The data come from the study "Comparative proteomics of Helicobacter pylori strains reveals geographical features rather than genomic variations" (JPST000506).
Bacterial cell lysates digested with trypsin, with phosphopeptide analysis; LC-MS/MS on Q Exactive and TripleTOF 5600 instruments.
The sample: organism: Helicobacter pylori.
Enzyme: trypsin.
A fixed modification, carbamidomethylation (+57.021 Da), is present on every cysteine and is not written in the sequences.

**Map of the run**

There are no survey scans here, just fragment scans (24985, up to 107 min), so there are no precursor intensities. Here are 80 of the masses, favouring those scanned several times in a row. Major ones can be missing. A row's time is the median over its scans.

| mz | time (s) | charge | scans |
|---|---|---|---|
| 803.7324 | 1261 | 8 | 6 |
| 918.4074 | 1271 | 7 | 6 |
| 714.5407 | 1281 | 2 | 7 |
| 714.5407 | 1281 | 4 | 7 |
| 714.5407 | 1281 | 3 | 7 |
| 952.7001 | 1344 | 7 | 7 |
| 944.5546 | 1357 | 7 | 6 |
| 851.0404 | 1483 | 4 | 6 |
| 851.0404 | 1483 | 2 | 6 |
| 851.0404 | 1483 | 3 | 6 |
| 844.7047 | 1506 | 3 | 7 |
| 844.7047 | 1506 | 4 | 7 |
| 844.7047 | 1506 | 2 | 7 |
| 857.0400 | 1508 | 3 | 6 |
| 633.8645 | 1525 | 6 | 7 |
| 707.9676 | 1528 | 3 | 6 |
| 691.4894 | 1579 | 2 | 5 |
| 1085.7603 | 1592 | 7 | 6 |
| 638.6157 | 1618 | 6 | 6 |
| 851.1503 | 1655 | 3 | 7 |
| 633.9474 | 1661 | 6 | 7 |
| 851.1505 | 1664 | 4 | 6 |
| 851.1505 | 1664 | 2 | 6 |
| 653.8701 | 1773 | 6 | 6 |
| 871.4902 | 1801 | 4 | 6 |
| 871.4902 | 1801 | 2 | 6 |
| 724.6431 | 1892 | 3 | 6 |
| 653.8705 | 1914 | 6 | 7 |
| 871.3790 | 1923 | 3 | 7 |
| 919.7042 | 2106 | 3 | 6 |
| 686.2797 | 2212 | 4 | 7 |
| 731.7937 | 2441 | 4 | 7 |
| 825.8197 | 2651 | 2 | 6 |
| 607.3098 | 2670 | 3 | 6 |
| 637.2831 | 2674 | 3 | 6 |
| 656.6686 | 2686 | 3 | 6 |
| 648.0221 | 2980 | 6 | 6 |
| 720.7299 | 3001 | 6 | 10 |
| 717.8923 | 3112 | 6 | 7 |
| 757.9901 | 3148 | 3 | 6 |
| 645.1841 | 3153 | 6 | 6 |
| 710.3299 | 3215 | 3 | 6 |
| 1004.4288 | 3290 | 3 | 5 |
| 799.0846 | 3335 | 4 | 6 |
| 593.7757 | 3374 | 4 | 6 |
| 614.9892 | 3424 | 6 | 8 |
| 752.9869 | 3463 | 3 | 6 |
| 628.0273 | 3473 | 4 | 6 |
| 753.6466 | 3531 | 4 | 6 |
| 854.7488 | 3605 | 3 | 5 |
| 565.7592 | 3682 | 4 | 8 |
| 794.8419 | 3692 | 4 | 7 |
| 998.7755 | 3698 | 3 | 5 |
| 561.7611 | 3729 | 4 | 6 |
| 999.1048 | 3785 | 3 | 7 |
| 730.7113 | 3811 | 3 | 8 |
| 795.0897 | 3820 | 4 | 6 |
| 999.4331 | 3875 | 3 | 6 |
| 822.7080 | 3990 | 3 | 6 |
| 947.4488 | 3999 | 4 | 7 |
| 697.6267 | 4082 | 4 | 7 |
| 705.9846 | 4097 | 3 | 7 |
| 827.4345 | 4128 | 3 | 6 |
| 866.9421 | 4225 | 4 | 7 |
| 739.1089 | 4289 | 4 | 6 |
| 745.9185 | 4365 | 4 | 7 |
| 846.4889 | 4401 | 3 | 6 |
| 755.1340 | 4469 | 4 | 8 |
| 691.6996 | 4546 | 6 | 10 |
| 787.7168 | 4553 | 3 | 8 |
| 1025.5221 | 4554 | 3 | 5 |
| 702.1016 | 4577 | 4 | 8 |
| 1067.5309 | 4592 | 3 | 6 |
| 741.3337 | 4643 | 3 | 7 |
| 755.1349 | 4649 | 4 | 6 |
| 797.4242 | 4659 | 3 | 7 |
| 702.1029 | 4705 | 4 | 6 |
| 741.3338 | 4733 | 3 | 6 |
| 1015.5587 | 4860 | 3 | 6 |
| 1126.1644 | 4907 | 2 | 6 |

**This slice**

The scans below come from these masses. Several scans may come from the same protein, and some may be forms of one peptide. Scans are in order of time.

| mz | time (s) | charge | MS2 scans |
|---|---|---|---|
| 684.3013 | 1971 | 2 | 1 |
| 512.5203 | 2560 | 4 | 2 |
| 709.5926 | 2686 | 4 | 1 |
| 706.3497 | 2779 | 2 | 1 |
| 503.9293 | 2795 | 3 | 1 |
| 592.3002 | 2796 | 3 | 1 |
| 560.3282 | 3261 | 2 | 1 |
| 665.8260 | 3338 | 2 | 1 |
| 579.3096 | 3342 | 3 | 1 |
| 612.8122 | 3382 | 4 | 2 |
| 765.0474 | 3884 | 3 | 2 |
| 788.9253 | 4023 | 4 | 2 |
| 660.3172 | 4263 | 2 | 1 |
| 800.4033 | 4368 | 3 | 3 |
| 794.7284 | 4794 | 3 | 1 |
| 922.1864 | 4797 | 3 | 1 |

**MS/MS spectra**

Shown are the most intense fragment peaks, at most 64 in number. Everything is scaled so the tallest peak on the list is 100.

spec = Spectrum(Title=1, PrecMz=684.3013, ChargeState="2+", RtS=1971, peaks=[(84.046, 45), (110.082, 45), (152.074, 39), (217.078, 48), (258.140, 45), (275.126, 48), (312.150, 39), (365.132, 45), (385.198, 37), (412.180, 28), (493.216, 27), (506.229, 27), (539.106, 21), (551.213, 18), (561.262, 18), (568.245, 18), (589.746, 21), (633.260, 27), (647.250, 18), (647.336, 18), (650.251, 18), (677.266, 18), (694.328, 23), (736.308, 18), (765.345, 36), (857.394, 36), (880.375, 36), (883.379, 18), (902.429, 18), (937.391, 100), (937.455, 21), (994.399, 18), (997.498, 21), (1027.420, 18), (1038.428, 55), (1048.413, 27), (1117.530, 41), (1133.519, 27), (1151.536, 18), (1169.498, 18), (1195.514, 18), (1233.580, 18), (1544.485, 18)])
Assignment: DTLTGDTLCDEK - almost certain, 99%
Source protein: Elongation factor G (fusA, P56002)
Annotated peaks: 84.05 [immonium E-H2O]; 217.08 [b_2]; 258.14 [y_2-H2O]; 312.15 [b_3-H2O]; 551.21 [y_4]; 647.25 [y_5-NH3]; 765.35 [y_6]; 880.38 [y_7]; 937.39 [y_8]; 1038.43 [y_9]; 1133.52 [y_10-H2O]; 1151.54 [y_10]

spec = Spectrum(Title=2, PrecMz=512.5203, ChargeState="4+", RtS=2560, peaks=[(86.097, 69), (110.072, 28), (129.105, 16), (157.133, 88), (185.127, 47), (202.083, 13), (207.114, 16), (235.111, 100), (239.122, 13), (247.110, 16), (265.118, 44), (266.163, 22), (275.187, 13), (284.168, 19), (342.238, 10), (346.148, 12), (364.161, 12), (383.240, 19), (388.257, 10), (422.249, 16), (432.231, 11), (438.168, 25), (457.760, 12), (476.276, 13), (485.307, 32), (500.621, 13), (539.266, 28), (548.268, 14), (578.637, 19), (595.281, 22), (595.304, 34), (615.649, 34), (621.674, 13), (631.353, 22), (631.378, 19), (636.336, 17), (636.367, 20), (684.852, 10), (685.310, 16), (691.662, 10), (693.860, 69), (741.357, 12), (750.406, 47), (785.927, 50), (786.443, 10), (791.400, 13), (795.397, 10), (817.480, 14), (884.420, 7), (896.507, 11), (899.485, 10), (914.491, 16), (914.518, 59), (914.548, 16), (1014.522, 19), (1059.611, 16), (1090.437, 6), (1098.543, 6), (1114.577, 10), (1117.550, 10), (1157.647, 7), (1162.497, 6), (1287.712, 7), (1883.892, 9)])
Assignment: AIEYAIDNDKPSVTFVHK - almost certain, 99%
Source protein: Isocitrate dehydrogenase [NADP] (icd, P56063)
Annotated peaks: 86.10 [immonium L/I]; 110.07 [immonium H]; 129.11 [y_1-H2O]; 157.13 [a_2]; 185.13 [b_2]; 207.11 [internal YA-CO]; 235.11 [internal YA]; 266.16 [y_2-H2O]; 284.17 [y_2]; 383.24 [y_3]; 457.76 [y_8++]; 548.27 [b_5]; 578.64 [y_15+++]; 631.35 [y_5]; 636.34 [y_11++]; 684.85 [y_12-H2O++]; 693.86 [y_12++]; 750.41 [y_13++]; 785.93 [y_14++]; 817.48 [y_7]; 896.51 [y_8-H2O]; 914.52 [y_8]; 1157.65 [y_10]; 1883.89 [b_17-NH3]

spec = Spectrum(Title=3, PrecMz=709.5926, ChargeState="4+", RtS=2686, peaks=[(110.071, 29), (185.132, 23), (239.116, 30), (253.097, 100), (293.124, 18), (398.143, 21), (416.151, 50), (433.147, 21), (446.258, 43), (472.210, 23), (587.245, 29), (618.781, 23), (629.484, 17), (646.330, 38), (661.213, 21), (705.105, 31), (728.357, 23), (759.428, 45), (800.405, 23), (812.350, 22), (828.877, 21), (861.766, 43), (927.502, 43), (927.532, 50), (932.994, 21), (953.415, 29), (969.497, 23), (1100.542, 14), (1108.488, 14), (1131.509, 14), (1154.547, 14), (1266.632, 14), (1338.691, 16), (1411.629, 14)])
Assignment: DHYGNPSSLHQFGTETHPAIAEALDK - highly likely, 90%
Source protein: Cysteine desulfurase IscS (iscS, Q9ZML2)
Annotated peaks: 110.07 [immonium H]; 185.13 [internal AI]; 239.12 [internal TH]; 253.10 [b_2]; 398.14 [b_3-H2O]; 416.15 [b_3]; 446.26 [y_4]; 618.78 [b_11++]; 646.33 [y_6]; 705.11 [precursor-H2O++++]; 759.43 [y_7]; 800.41 [y_15++]; 861.77 [y_24+++]; 927.50 [y_9]; 932.99 [y_17++]; 953.42 [b_9-H2O]; 1108.49 [b_10]

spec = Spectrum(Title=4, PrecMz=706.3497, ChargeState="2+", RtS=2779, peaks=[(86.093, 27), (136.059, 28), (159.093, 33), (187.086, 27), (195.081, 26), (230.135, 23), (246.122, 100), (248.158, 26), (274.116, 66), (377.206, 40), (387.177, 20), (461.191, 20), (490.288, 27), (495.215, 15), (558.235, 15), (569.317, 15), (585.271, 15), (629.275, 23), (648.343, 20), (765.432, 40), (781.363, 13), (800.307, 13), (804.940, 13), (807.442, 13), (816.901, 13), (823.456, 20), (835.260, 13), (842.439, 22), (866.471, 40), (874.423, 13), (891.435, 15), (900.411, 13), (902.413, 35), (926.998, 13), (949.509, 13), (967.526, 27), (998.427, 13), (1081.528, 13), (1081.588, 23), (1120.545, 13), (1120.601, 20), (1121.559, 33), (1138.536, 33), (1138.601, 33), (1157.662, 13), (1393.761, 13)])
Assignment: SWGNTTGAFLETK - almost certain, 99%
Source protein: Outer membrane protein (AM496_06810, A0ABD4B4A8)
Annotated peaks: 159.09 [immonium W]; 246.12 [a_2]; 248.16 [y_2]; 274.12 [b_2]; 377.21 [y_3]; 490.29 [y_4]; 629.28 [b_6-H2O]; 765.43 [y_7]; 866.47 [y_8]; 949.51 [y_9-H2O]; 967.53 [y_9]; 1081.53 [y_10]; 1120.55 [y_11-H2O]; 1121.56 [y_11-NH3]; 1138.60 [y_11]

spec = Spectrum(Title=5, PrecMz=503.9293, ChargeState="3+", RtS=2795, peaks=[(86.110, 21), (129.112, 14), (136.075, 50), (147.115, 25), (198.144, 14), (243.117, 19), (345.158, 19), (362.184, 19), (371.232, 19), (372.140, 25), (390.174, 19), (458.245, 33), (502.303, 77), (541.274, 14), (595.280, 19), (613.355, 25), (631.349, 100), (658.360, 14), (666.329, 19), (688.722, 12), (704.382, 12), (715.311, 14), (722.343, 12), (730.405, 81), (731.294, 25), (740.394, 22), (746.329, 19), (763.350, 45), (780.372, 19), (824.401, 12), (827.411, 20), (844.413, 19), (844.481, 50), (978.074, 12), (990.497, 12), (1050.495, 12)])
Assignment: IGANFYNVENQIK - highly likely, 90%
Source protein: Elongation factor G (fusA, P56002)
Annotated peaks: 136.08 [immonium Y]; 147.12 [y_1]; 371.23 [y_3-NH3]; 502.30 [y_4]; 631.35 [y_5]; 666.33 [b_6]; 730.41 [y_6]; 763.35 [b_7-NH3]; 780.37 [b_7]; 990.50 [b_9-H2O]

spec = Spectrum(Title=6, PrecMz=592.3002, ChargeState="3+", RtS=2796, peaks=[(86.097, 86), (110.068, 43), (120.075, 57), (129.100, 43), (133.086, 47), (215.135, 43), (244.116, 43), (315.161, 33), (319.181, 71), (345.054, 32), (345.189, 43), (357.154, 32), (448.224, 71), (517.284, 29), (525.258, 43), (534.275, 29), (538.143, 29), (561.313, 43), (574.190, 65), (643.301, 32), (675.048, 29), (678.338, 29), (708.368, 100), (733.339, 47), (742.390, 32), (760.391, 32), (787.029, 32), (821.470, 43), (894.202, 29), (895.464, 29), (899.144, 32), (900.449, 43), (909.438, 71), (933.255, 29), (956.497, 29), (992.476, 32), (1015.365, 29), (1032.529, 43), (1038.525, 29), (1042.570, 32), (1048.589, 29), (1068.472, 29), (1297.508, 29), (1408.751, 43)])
Assignment: NKQEIEPDIFIESGR - highly likely, 90%
Source protein: Arginine decarboxylase (AA973_04545, A0A1A9H900)
Annotated peaks: 86.10 [immonium L/I]; 319.18 [y_3]; 448.22 [y_4]; 517.28 [y_9++]; 534.28 [b_9++]; 561.31 [y_5]; 742.39 [b_6]; 821.47 [y_7]

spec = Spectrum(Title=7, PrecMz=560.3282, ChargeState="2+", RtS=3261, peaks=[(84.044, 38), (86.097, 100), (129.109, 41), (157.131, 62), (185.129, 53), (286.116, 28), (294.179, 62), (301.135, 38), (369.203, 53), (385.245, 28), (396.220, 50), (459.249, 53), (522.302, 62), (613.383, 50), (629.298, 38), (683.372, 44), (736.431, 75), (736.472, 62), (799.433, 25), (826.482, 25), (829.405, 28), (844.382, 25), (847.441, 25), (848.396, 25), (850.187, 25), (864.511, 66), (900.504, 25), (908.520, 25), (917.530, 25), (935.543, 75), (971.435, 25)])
Assignment: ALAQTILDFK - almost certain, 99%
Source protein: Outer membrane beta-barrel protein (HG562_01390, A0AAE7P9H2)
Annotated peaks: 84.04 [immonium Q-NH3]; 86.10 [immonium L/I]; 157.13 [a_2]; 185.13 [b_2]; 294.18 [y_2]; 459.25 [y_8-H2O++]; 522.30 [y_4]; 736.43 [y_6]; 826.48 [b_8]; 847.44 [y_7-NH3]; 864.51 [y_7]; 917.53 [y_8-H2O]; 935.54 [y_8]

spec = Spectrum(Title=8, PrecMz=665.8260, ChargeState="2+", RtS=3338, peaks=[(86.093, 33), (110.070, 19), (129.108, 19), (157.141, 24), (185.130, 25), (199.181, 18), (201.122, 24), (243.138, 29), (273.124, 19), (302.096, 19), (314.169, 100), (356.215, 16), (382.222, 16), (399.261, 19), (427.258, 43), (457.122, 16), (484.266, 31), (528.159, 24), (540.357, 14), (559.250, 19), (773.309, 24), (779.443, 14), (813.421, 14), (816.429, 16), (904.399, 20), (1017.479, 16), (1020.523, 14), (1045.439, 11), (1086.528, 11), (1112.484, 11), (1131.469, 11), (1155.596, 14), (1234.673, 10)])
Assignment: ALEIIGENDEDL - highly likely, 90%
Source protein: Histidine--tRNA ligase (hisS, A0AB36KBN9)
Annotated peaks: 185.13 [b_2]; 314.17 [b_3]; 356.22 [internal LEI]; 399.26 [a_4]; 427.26 [b_4]; 773.31 [y_7-H2O]; 904.40 [y_8]; 1017.48 [y_9]

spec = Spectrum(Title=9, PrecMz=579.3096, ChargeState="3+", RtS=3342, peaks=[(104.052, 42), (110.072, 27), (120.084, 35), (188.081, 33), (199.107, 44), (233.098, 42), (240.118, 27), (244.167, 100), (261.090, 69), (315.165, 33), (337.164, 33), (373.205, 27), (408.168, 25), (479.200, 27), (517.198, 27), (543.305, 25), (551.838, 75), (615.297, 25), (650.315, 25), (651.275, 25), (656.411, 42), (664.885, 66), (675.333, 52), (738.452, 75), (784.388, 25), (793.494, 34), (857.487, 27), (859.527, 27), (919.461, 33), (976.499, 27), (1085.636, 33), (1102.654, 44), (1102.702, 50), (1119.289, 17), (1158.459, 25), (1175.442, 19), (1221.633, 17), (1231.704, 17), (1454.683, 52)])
Assignment: MEFPEPVIHIAVEPK - almost certain, 99%
Source protein: Elongation factor G (fusA, P56002)
Annotated peaks: 104.05 [immonium M]; 110.07 [immonium H]; 120.08 [immonium F]; 233.10 [a_2]; 244.17 [y_2]; 261.09 [b_2]; 373.21 [y_3]; 408.17 [b_3]; 543.31 [y_5]; 551.84 [y_10++]; 656.41 [y_6]; 664.89 [y_12++]; 1085.64 [y_10-NH3]; 1102.65 [y_10]; 1231.70 [y_11]

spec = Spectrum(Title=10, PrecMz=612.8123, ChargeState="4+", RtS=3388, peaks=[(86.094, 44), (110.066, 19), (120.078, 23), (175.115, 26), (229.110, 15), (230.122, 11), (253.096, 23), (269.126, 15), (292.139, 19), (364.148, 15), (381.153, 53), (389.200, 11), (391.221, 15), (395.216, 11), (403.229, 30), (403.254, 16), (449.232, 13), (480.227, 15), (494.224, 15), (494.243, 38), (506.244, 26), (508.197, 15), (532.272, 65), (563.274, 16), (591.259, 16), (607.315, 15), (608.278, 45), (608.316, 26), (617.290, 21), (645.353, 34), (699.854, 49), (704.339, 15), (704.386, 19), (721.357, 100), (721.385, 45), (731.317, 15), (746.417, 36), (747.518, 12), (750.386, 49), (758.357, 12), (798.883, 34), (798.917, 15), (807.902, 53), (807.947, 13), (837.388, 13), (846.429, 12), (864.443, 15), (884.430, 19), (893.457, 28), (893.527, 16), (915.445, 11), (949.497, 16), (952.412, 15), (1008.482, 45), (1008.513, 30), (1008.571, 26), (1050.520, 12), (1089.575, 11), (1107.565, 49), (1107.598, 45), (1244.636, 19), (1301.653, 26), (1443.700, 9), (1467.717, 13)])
Assignment: DHQINLIDTPGHVDFTIEVER - almost certain, 99%
Source protein: Elongation factor G (fusA, P56002)
Annotated peaks: 86.09 [immonium L/I]; 120.08 [immonium F]; 175.12 [y_1]; 253.10 [b_2]; 292.14 [internal PGH]; 364.15 [internal DFT]; 381.15 [b_3]; 403.23 [y_3]; 494.24 [b_4]; 506.24 [internal PGHVD]; 532.27 [y_4]; 591.26 [b_5-NH3]; 608.28 [b_5]; 608.32 [precursor-H2O++++]; 645.35 [y_5]; 699.85 [y_12++]; 704.34 [b_6-NH3]; 721.36 [b_6]; 746.42 [y_6]; 750.39 [y_13++]; 798.88 [y_14-H2O++]; 807.90 [y_14++]; 864.44 [y_15++]; 893.46 [y_7]; 949.50 [b_8]; 1008.51 [y_8]; 1050.52 [b_9]; 1089.58 [y_9-H2O]; 1107.57 [y_9]; 1244.64 [y_10]; 1301.65 [y_11]

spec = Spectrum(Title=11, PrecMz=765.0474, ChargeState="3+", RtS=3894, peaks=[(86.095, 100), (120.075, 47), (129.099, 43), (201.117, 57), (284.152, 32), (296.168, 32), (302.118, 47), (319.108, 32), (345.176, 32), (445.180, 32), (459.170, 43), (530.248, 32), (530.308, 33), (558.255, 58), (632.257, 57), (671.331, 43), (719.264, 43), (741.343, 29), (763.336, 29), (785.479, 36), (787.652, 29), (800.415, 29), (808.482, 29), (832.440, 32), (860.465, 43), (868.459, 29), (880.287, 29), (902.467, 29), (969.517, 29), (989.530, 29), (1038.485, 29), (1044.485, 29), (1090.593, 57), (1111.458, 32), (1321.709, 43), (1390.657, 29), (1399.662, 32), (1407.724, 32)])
Assignment: DIDDVIITSCATESNNWVLK - highly likely, 90%
Source protein: Cysteine desulfurase IscS (iscS, Q9ZML2)
Annotated peaks: 86.10 [immonium L/I]; 201.12 [a_2]; 445.18 [internal ESNN]; 459.17 [b_4]; 558.26 [b_5]; 671.33 [b_6]; 860.47 [y_7]; 868.46 [y_15++]; 989.53 [y_8]; 1090.59 [y_9]; 1390.66 [y_12-H2O]

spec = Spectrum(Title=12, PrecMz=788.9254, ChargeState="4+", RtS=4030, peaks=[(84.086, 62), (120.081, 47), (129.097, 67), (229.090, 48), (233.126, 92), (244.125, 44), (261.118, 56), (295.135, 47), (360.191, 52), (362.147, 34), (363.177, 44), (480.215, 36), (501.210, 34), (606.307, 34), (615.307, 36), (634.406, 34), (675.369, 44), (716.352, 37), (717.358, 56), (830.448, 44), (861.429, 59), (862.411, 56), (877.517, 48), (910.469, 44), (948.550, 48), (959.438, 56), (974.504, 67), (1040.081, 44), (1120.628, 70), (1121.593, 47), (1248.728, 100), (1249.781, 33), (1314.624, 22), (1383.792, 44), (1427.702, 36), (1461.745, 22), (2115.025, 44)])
Assignment: NNDKIEFLTPYVVEEIKGDASGVSSLSIK - highly likely, 90%
Source protein: Thioredoxin reductase (trxB, P56431)
Annotated peaks: 120.08 [immonium F]; 229.09 [b_2]; 634.41 [y_6]; 717.36 [internal PYVVEE]; 861.43 [b_7]; 877.52 [y_9]; 948.55 [y_10]; 974.50 [b_8]; 1120.63 [y_12]; 1248.73 [y_13]

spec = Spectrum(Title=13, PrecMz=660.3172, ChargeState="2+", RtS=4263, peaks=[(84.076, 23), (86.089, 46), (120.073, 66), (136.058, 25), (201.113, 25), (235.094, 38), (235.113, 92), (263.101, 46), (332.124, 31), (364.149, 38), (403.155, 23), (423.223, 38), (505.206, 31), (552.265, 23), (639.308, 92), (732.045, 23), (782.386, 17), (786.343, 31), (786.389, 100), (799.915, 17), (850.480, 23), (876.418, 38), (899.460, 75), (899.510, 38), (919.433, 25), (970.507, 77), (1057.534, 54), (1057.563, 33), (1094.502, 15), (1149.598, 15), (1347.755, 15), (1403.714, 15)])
Assignment: DFSALFSEFEK - almost certain, 99%
Source protein: Putative peroxiredoxin bcp (BB468_06215, A0A083YDS9)
Annotated peaks: 235.11 [a_2]; 263.10 [b_2]; 332.12 [b_3-H2O]; 364.15 [internal FSE]; 403.16 [b_4-H2O]; 423.22 [y_3]; 552.27 [y_4]; 639.31 [y_5]; 786.39 [y_6]; 899.46 [y_7]; 970.51 [y_8]; 1057.53 [y_9]

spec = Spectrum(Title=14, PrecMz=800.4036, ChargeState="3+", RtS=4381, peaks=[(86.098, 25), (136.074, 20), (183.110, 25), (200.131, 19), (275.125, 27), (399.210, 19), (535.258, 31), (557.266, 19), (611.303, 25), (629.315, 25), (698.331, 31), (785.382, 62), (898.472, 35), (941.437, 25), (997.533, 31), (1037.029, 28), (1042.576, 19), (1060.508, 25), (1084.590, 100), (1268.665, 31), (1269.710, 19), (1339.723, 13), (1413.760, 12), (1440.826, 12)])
Assignment: QVVCAASDGATAALSVISYLEHH - highly likely, 90%
Source protein: Thioredoxin reductase (trxB, P56431)
Annotated peaks: 86.10 [immonium L/I]; 136.07 [immonium Y]; 535.26 [y_4]; 611.30 [b_6-H2O]; 629.32 [b_6]; 698.33 [y_5]; 785.38 [y_6]; 898.47 [y_7]; 941.44 [b_10-H2O]; 997.53 [y_8]; 1037.03 [y_20++]; 1060.51 [b_11]; 1084.59 [y_9]; 1268.67 [y_11]; 1339.72 [y_12]; 1440.83 [y_13]

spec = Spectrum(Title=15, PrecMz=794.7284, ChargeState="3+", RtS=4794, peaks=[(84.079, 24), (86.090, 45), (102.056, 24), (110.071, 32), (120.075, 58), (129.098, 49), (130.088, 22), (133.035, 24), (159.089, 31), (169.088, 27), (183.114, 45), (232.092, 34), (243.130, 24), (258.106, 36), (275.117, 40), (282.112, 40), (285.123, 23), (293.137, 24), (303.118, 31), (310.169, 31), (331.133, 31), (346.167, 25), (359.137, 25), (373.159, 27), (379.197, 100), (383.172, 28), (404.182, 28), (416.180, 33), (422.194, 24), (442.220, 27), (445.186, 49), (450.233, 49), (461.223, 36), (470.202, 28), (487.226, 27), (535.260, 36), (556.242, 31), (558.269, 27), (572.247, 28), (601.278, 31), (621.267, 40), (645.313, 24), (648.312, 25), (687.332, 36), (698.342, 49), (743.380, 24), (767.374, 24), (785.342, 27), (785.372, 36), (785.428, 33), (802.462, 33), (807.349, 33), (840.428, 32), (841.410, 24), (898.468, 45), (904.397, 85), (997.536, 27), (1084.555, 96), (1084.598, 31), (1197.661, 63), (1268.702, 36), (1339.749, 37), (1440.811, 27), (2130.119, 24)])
Compared with scan 14, this peptide measures about 17.03 Da lighter. Recurring here: that scan's y_4, y_5, y_6, y_7, y_8, y_12 and y_13.
Assignment: [Gln->pyro-Glu]-QVVCAASDGATAALSVISYLEHH - almost certain, 99%
Source protein: Thioredoxin reductase (trxB, P56431)
Annotated peaks: 102.06 [immonium E]; 110.07 [immonium H]; 183.11 [a_2]; 293.14 [y_2]; 303.12 [internal CAA]; 310.17 [b_3]; 331.13 [internal ASDG]; 404.18 [y_3-H2O]; 422.19 [y_3]; 442.22 [a_4]; 470.20 [b_4]; 535.26 [y_4]; 698.34 [y_5]; 767.37 [y_6-H2O]; 785.37 [y_6]; 898.47 [y_7]; 997.54 [y_8]; 1084.56 [y_9]; 1197.66 [y_10]; 1268.70 [y_11]; 1339.75 [y_12]; 1440.81 [y_13]

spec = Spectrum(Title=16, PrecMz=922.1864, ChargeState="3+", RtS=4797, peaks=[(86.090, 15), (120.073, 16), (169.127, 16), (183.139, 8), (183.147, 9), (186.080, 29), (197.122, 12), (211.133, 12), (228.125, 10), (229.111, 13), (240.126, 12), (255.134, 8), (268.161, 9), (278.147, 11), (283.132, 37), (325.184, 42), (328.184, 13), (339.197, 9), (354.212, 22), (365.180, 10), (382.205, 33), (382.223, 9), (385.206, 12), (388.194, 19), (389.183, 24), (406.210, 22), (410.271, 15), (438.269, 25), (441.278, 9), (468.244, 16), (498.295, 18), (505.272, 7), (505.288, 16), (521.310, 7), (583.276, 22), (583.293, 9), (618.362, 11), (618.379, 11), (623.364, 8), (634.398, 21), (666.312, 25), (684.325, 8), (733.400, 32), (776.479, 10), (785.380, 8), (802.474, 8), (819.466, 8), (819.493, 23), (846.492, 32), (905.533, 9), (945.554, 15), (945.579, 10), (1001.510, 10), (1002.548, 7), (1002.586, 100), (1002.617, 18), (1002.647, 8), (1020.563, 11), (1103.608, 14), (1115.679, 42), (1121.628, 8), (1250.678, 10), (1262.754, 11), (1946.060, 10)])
Assignment: ANPVPINIPIGAEDTFIGVIDLVQMK - almost certain, 99%
Source protein: Elongation factor G (fusA, P56002)
Annotated peaks: 186.08 [b_2]; 268.16 [internal PIG]; 278.15 [y_2]; 283.13 [b_3]; 325.18 [internal PIN]; 328.18 [internal VID]; 339.20 [internal PIGA]; 354.21 [a_4]; 365.18 [b_4-NH3]; 382.21 [b_4]; 385.21 [internal GVID]; 388.19 [y_3-H2O]; 389.18 [y_3-NH3]; 406.21 [y_3]; 438.27 [internal PINI]; 468.24 [internal PIGAE]; 505.29 [y_4]; 521.31 [internal PVPIN]; 583.28 [internal PIGAED]; 618.36 [y_5]; 623.36 [y_11-NH3++]; 634.40 [internal PVPINI]; 733.40 [y_6]; 802.47 [b_8-NH3]; 819.47 [b_8]; 846.49 [y_7]; 945.55 [y_8]; 1002.55 [y_9]; 1115.68 [y_10]; 1262.75 [y_11]; 1946.06 [y_18]

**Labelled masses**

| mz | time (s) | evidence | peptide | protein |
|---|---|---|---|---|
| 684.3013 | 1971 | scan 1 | DTLTGDTLCDEK | fusA |
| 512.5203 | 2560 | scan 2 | AIEYAIDNDKPSVTFVHK | icd |
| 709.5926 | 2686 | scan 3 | DHYGNPSSLHQFGTETHPAIAEALDK | iscS |
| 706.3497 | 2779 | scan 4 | SWGNTTGAFLETK | Outer membrane protein (A0ABD4B4A8) |
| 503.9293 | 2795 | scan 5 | IGANFYNVENQIK | fusA |
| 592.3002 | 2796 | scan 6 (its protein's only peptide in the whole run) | NKQEIEPDIFIESGR | Arginine decarboxylase (A0A1A9H900) (rests on one peptide) |
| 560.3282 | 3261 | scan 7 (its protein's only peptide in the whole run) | ALAQTILDFK | Outer membrane beta-barrel protein (A0AAE7P9H2) (rests on one peptide) |
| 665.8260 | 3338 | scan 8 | ALEIIGENDEDL | hisS |
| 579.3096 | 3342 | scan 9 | MEFPEPVIHIAVEPK | fusA |
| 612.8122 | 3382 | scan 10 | DHQINLIDTPGHVDFTIEVER | fusA |
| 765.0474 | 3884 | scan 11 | DIDDVIITSCATESNNWVLK | iscS |
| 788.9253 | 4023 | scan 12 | NNDKIEFLTPYVVEEIKGDASGVSSLSIK | trxB |
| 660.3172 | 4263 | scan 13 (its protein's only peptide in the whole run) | DFSALFSEFEK | Putative peroxiredoxin bcp (A0A083YDS9) (rests on one peptide) |
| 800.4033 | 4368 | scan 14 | QVVCAASDGATAALSVISYLEHH | trxB |
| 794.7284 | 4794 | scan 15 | [Gln->pyro-Glu]-QVVCAASDGATAALSVISYLEHH | trxB |
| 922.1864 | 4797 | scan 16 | ANPVPINIPIGAEDTFIGVIDLVQMK | fusA |

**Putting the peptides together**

- Scans 1, 5, 9, 10 and 16: 5 peptides of Elongation factor G (fusA, P56002). These scans cover residues 74-94, 140-152, 157-182, 382-393 and 401-415 of its 692 residues.
- Scans 3 and 11: 2 peptides of Cysteine desulfurase IscS (iscS, Q9ZML2). These scans cover residues 29-54 and 63-82 of its 387 residues.
- Scans 12, 14 and 15: 2 peptides of Thioredoxin reductase (trxB, P56431). These scans cover residues 190-218 and 289-311 of its 311 residues.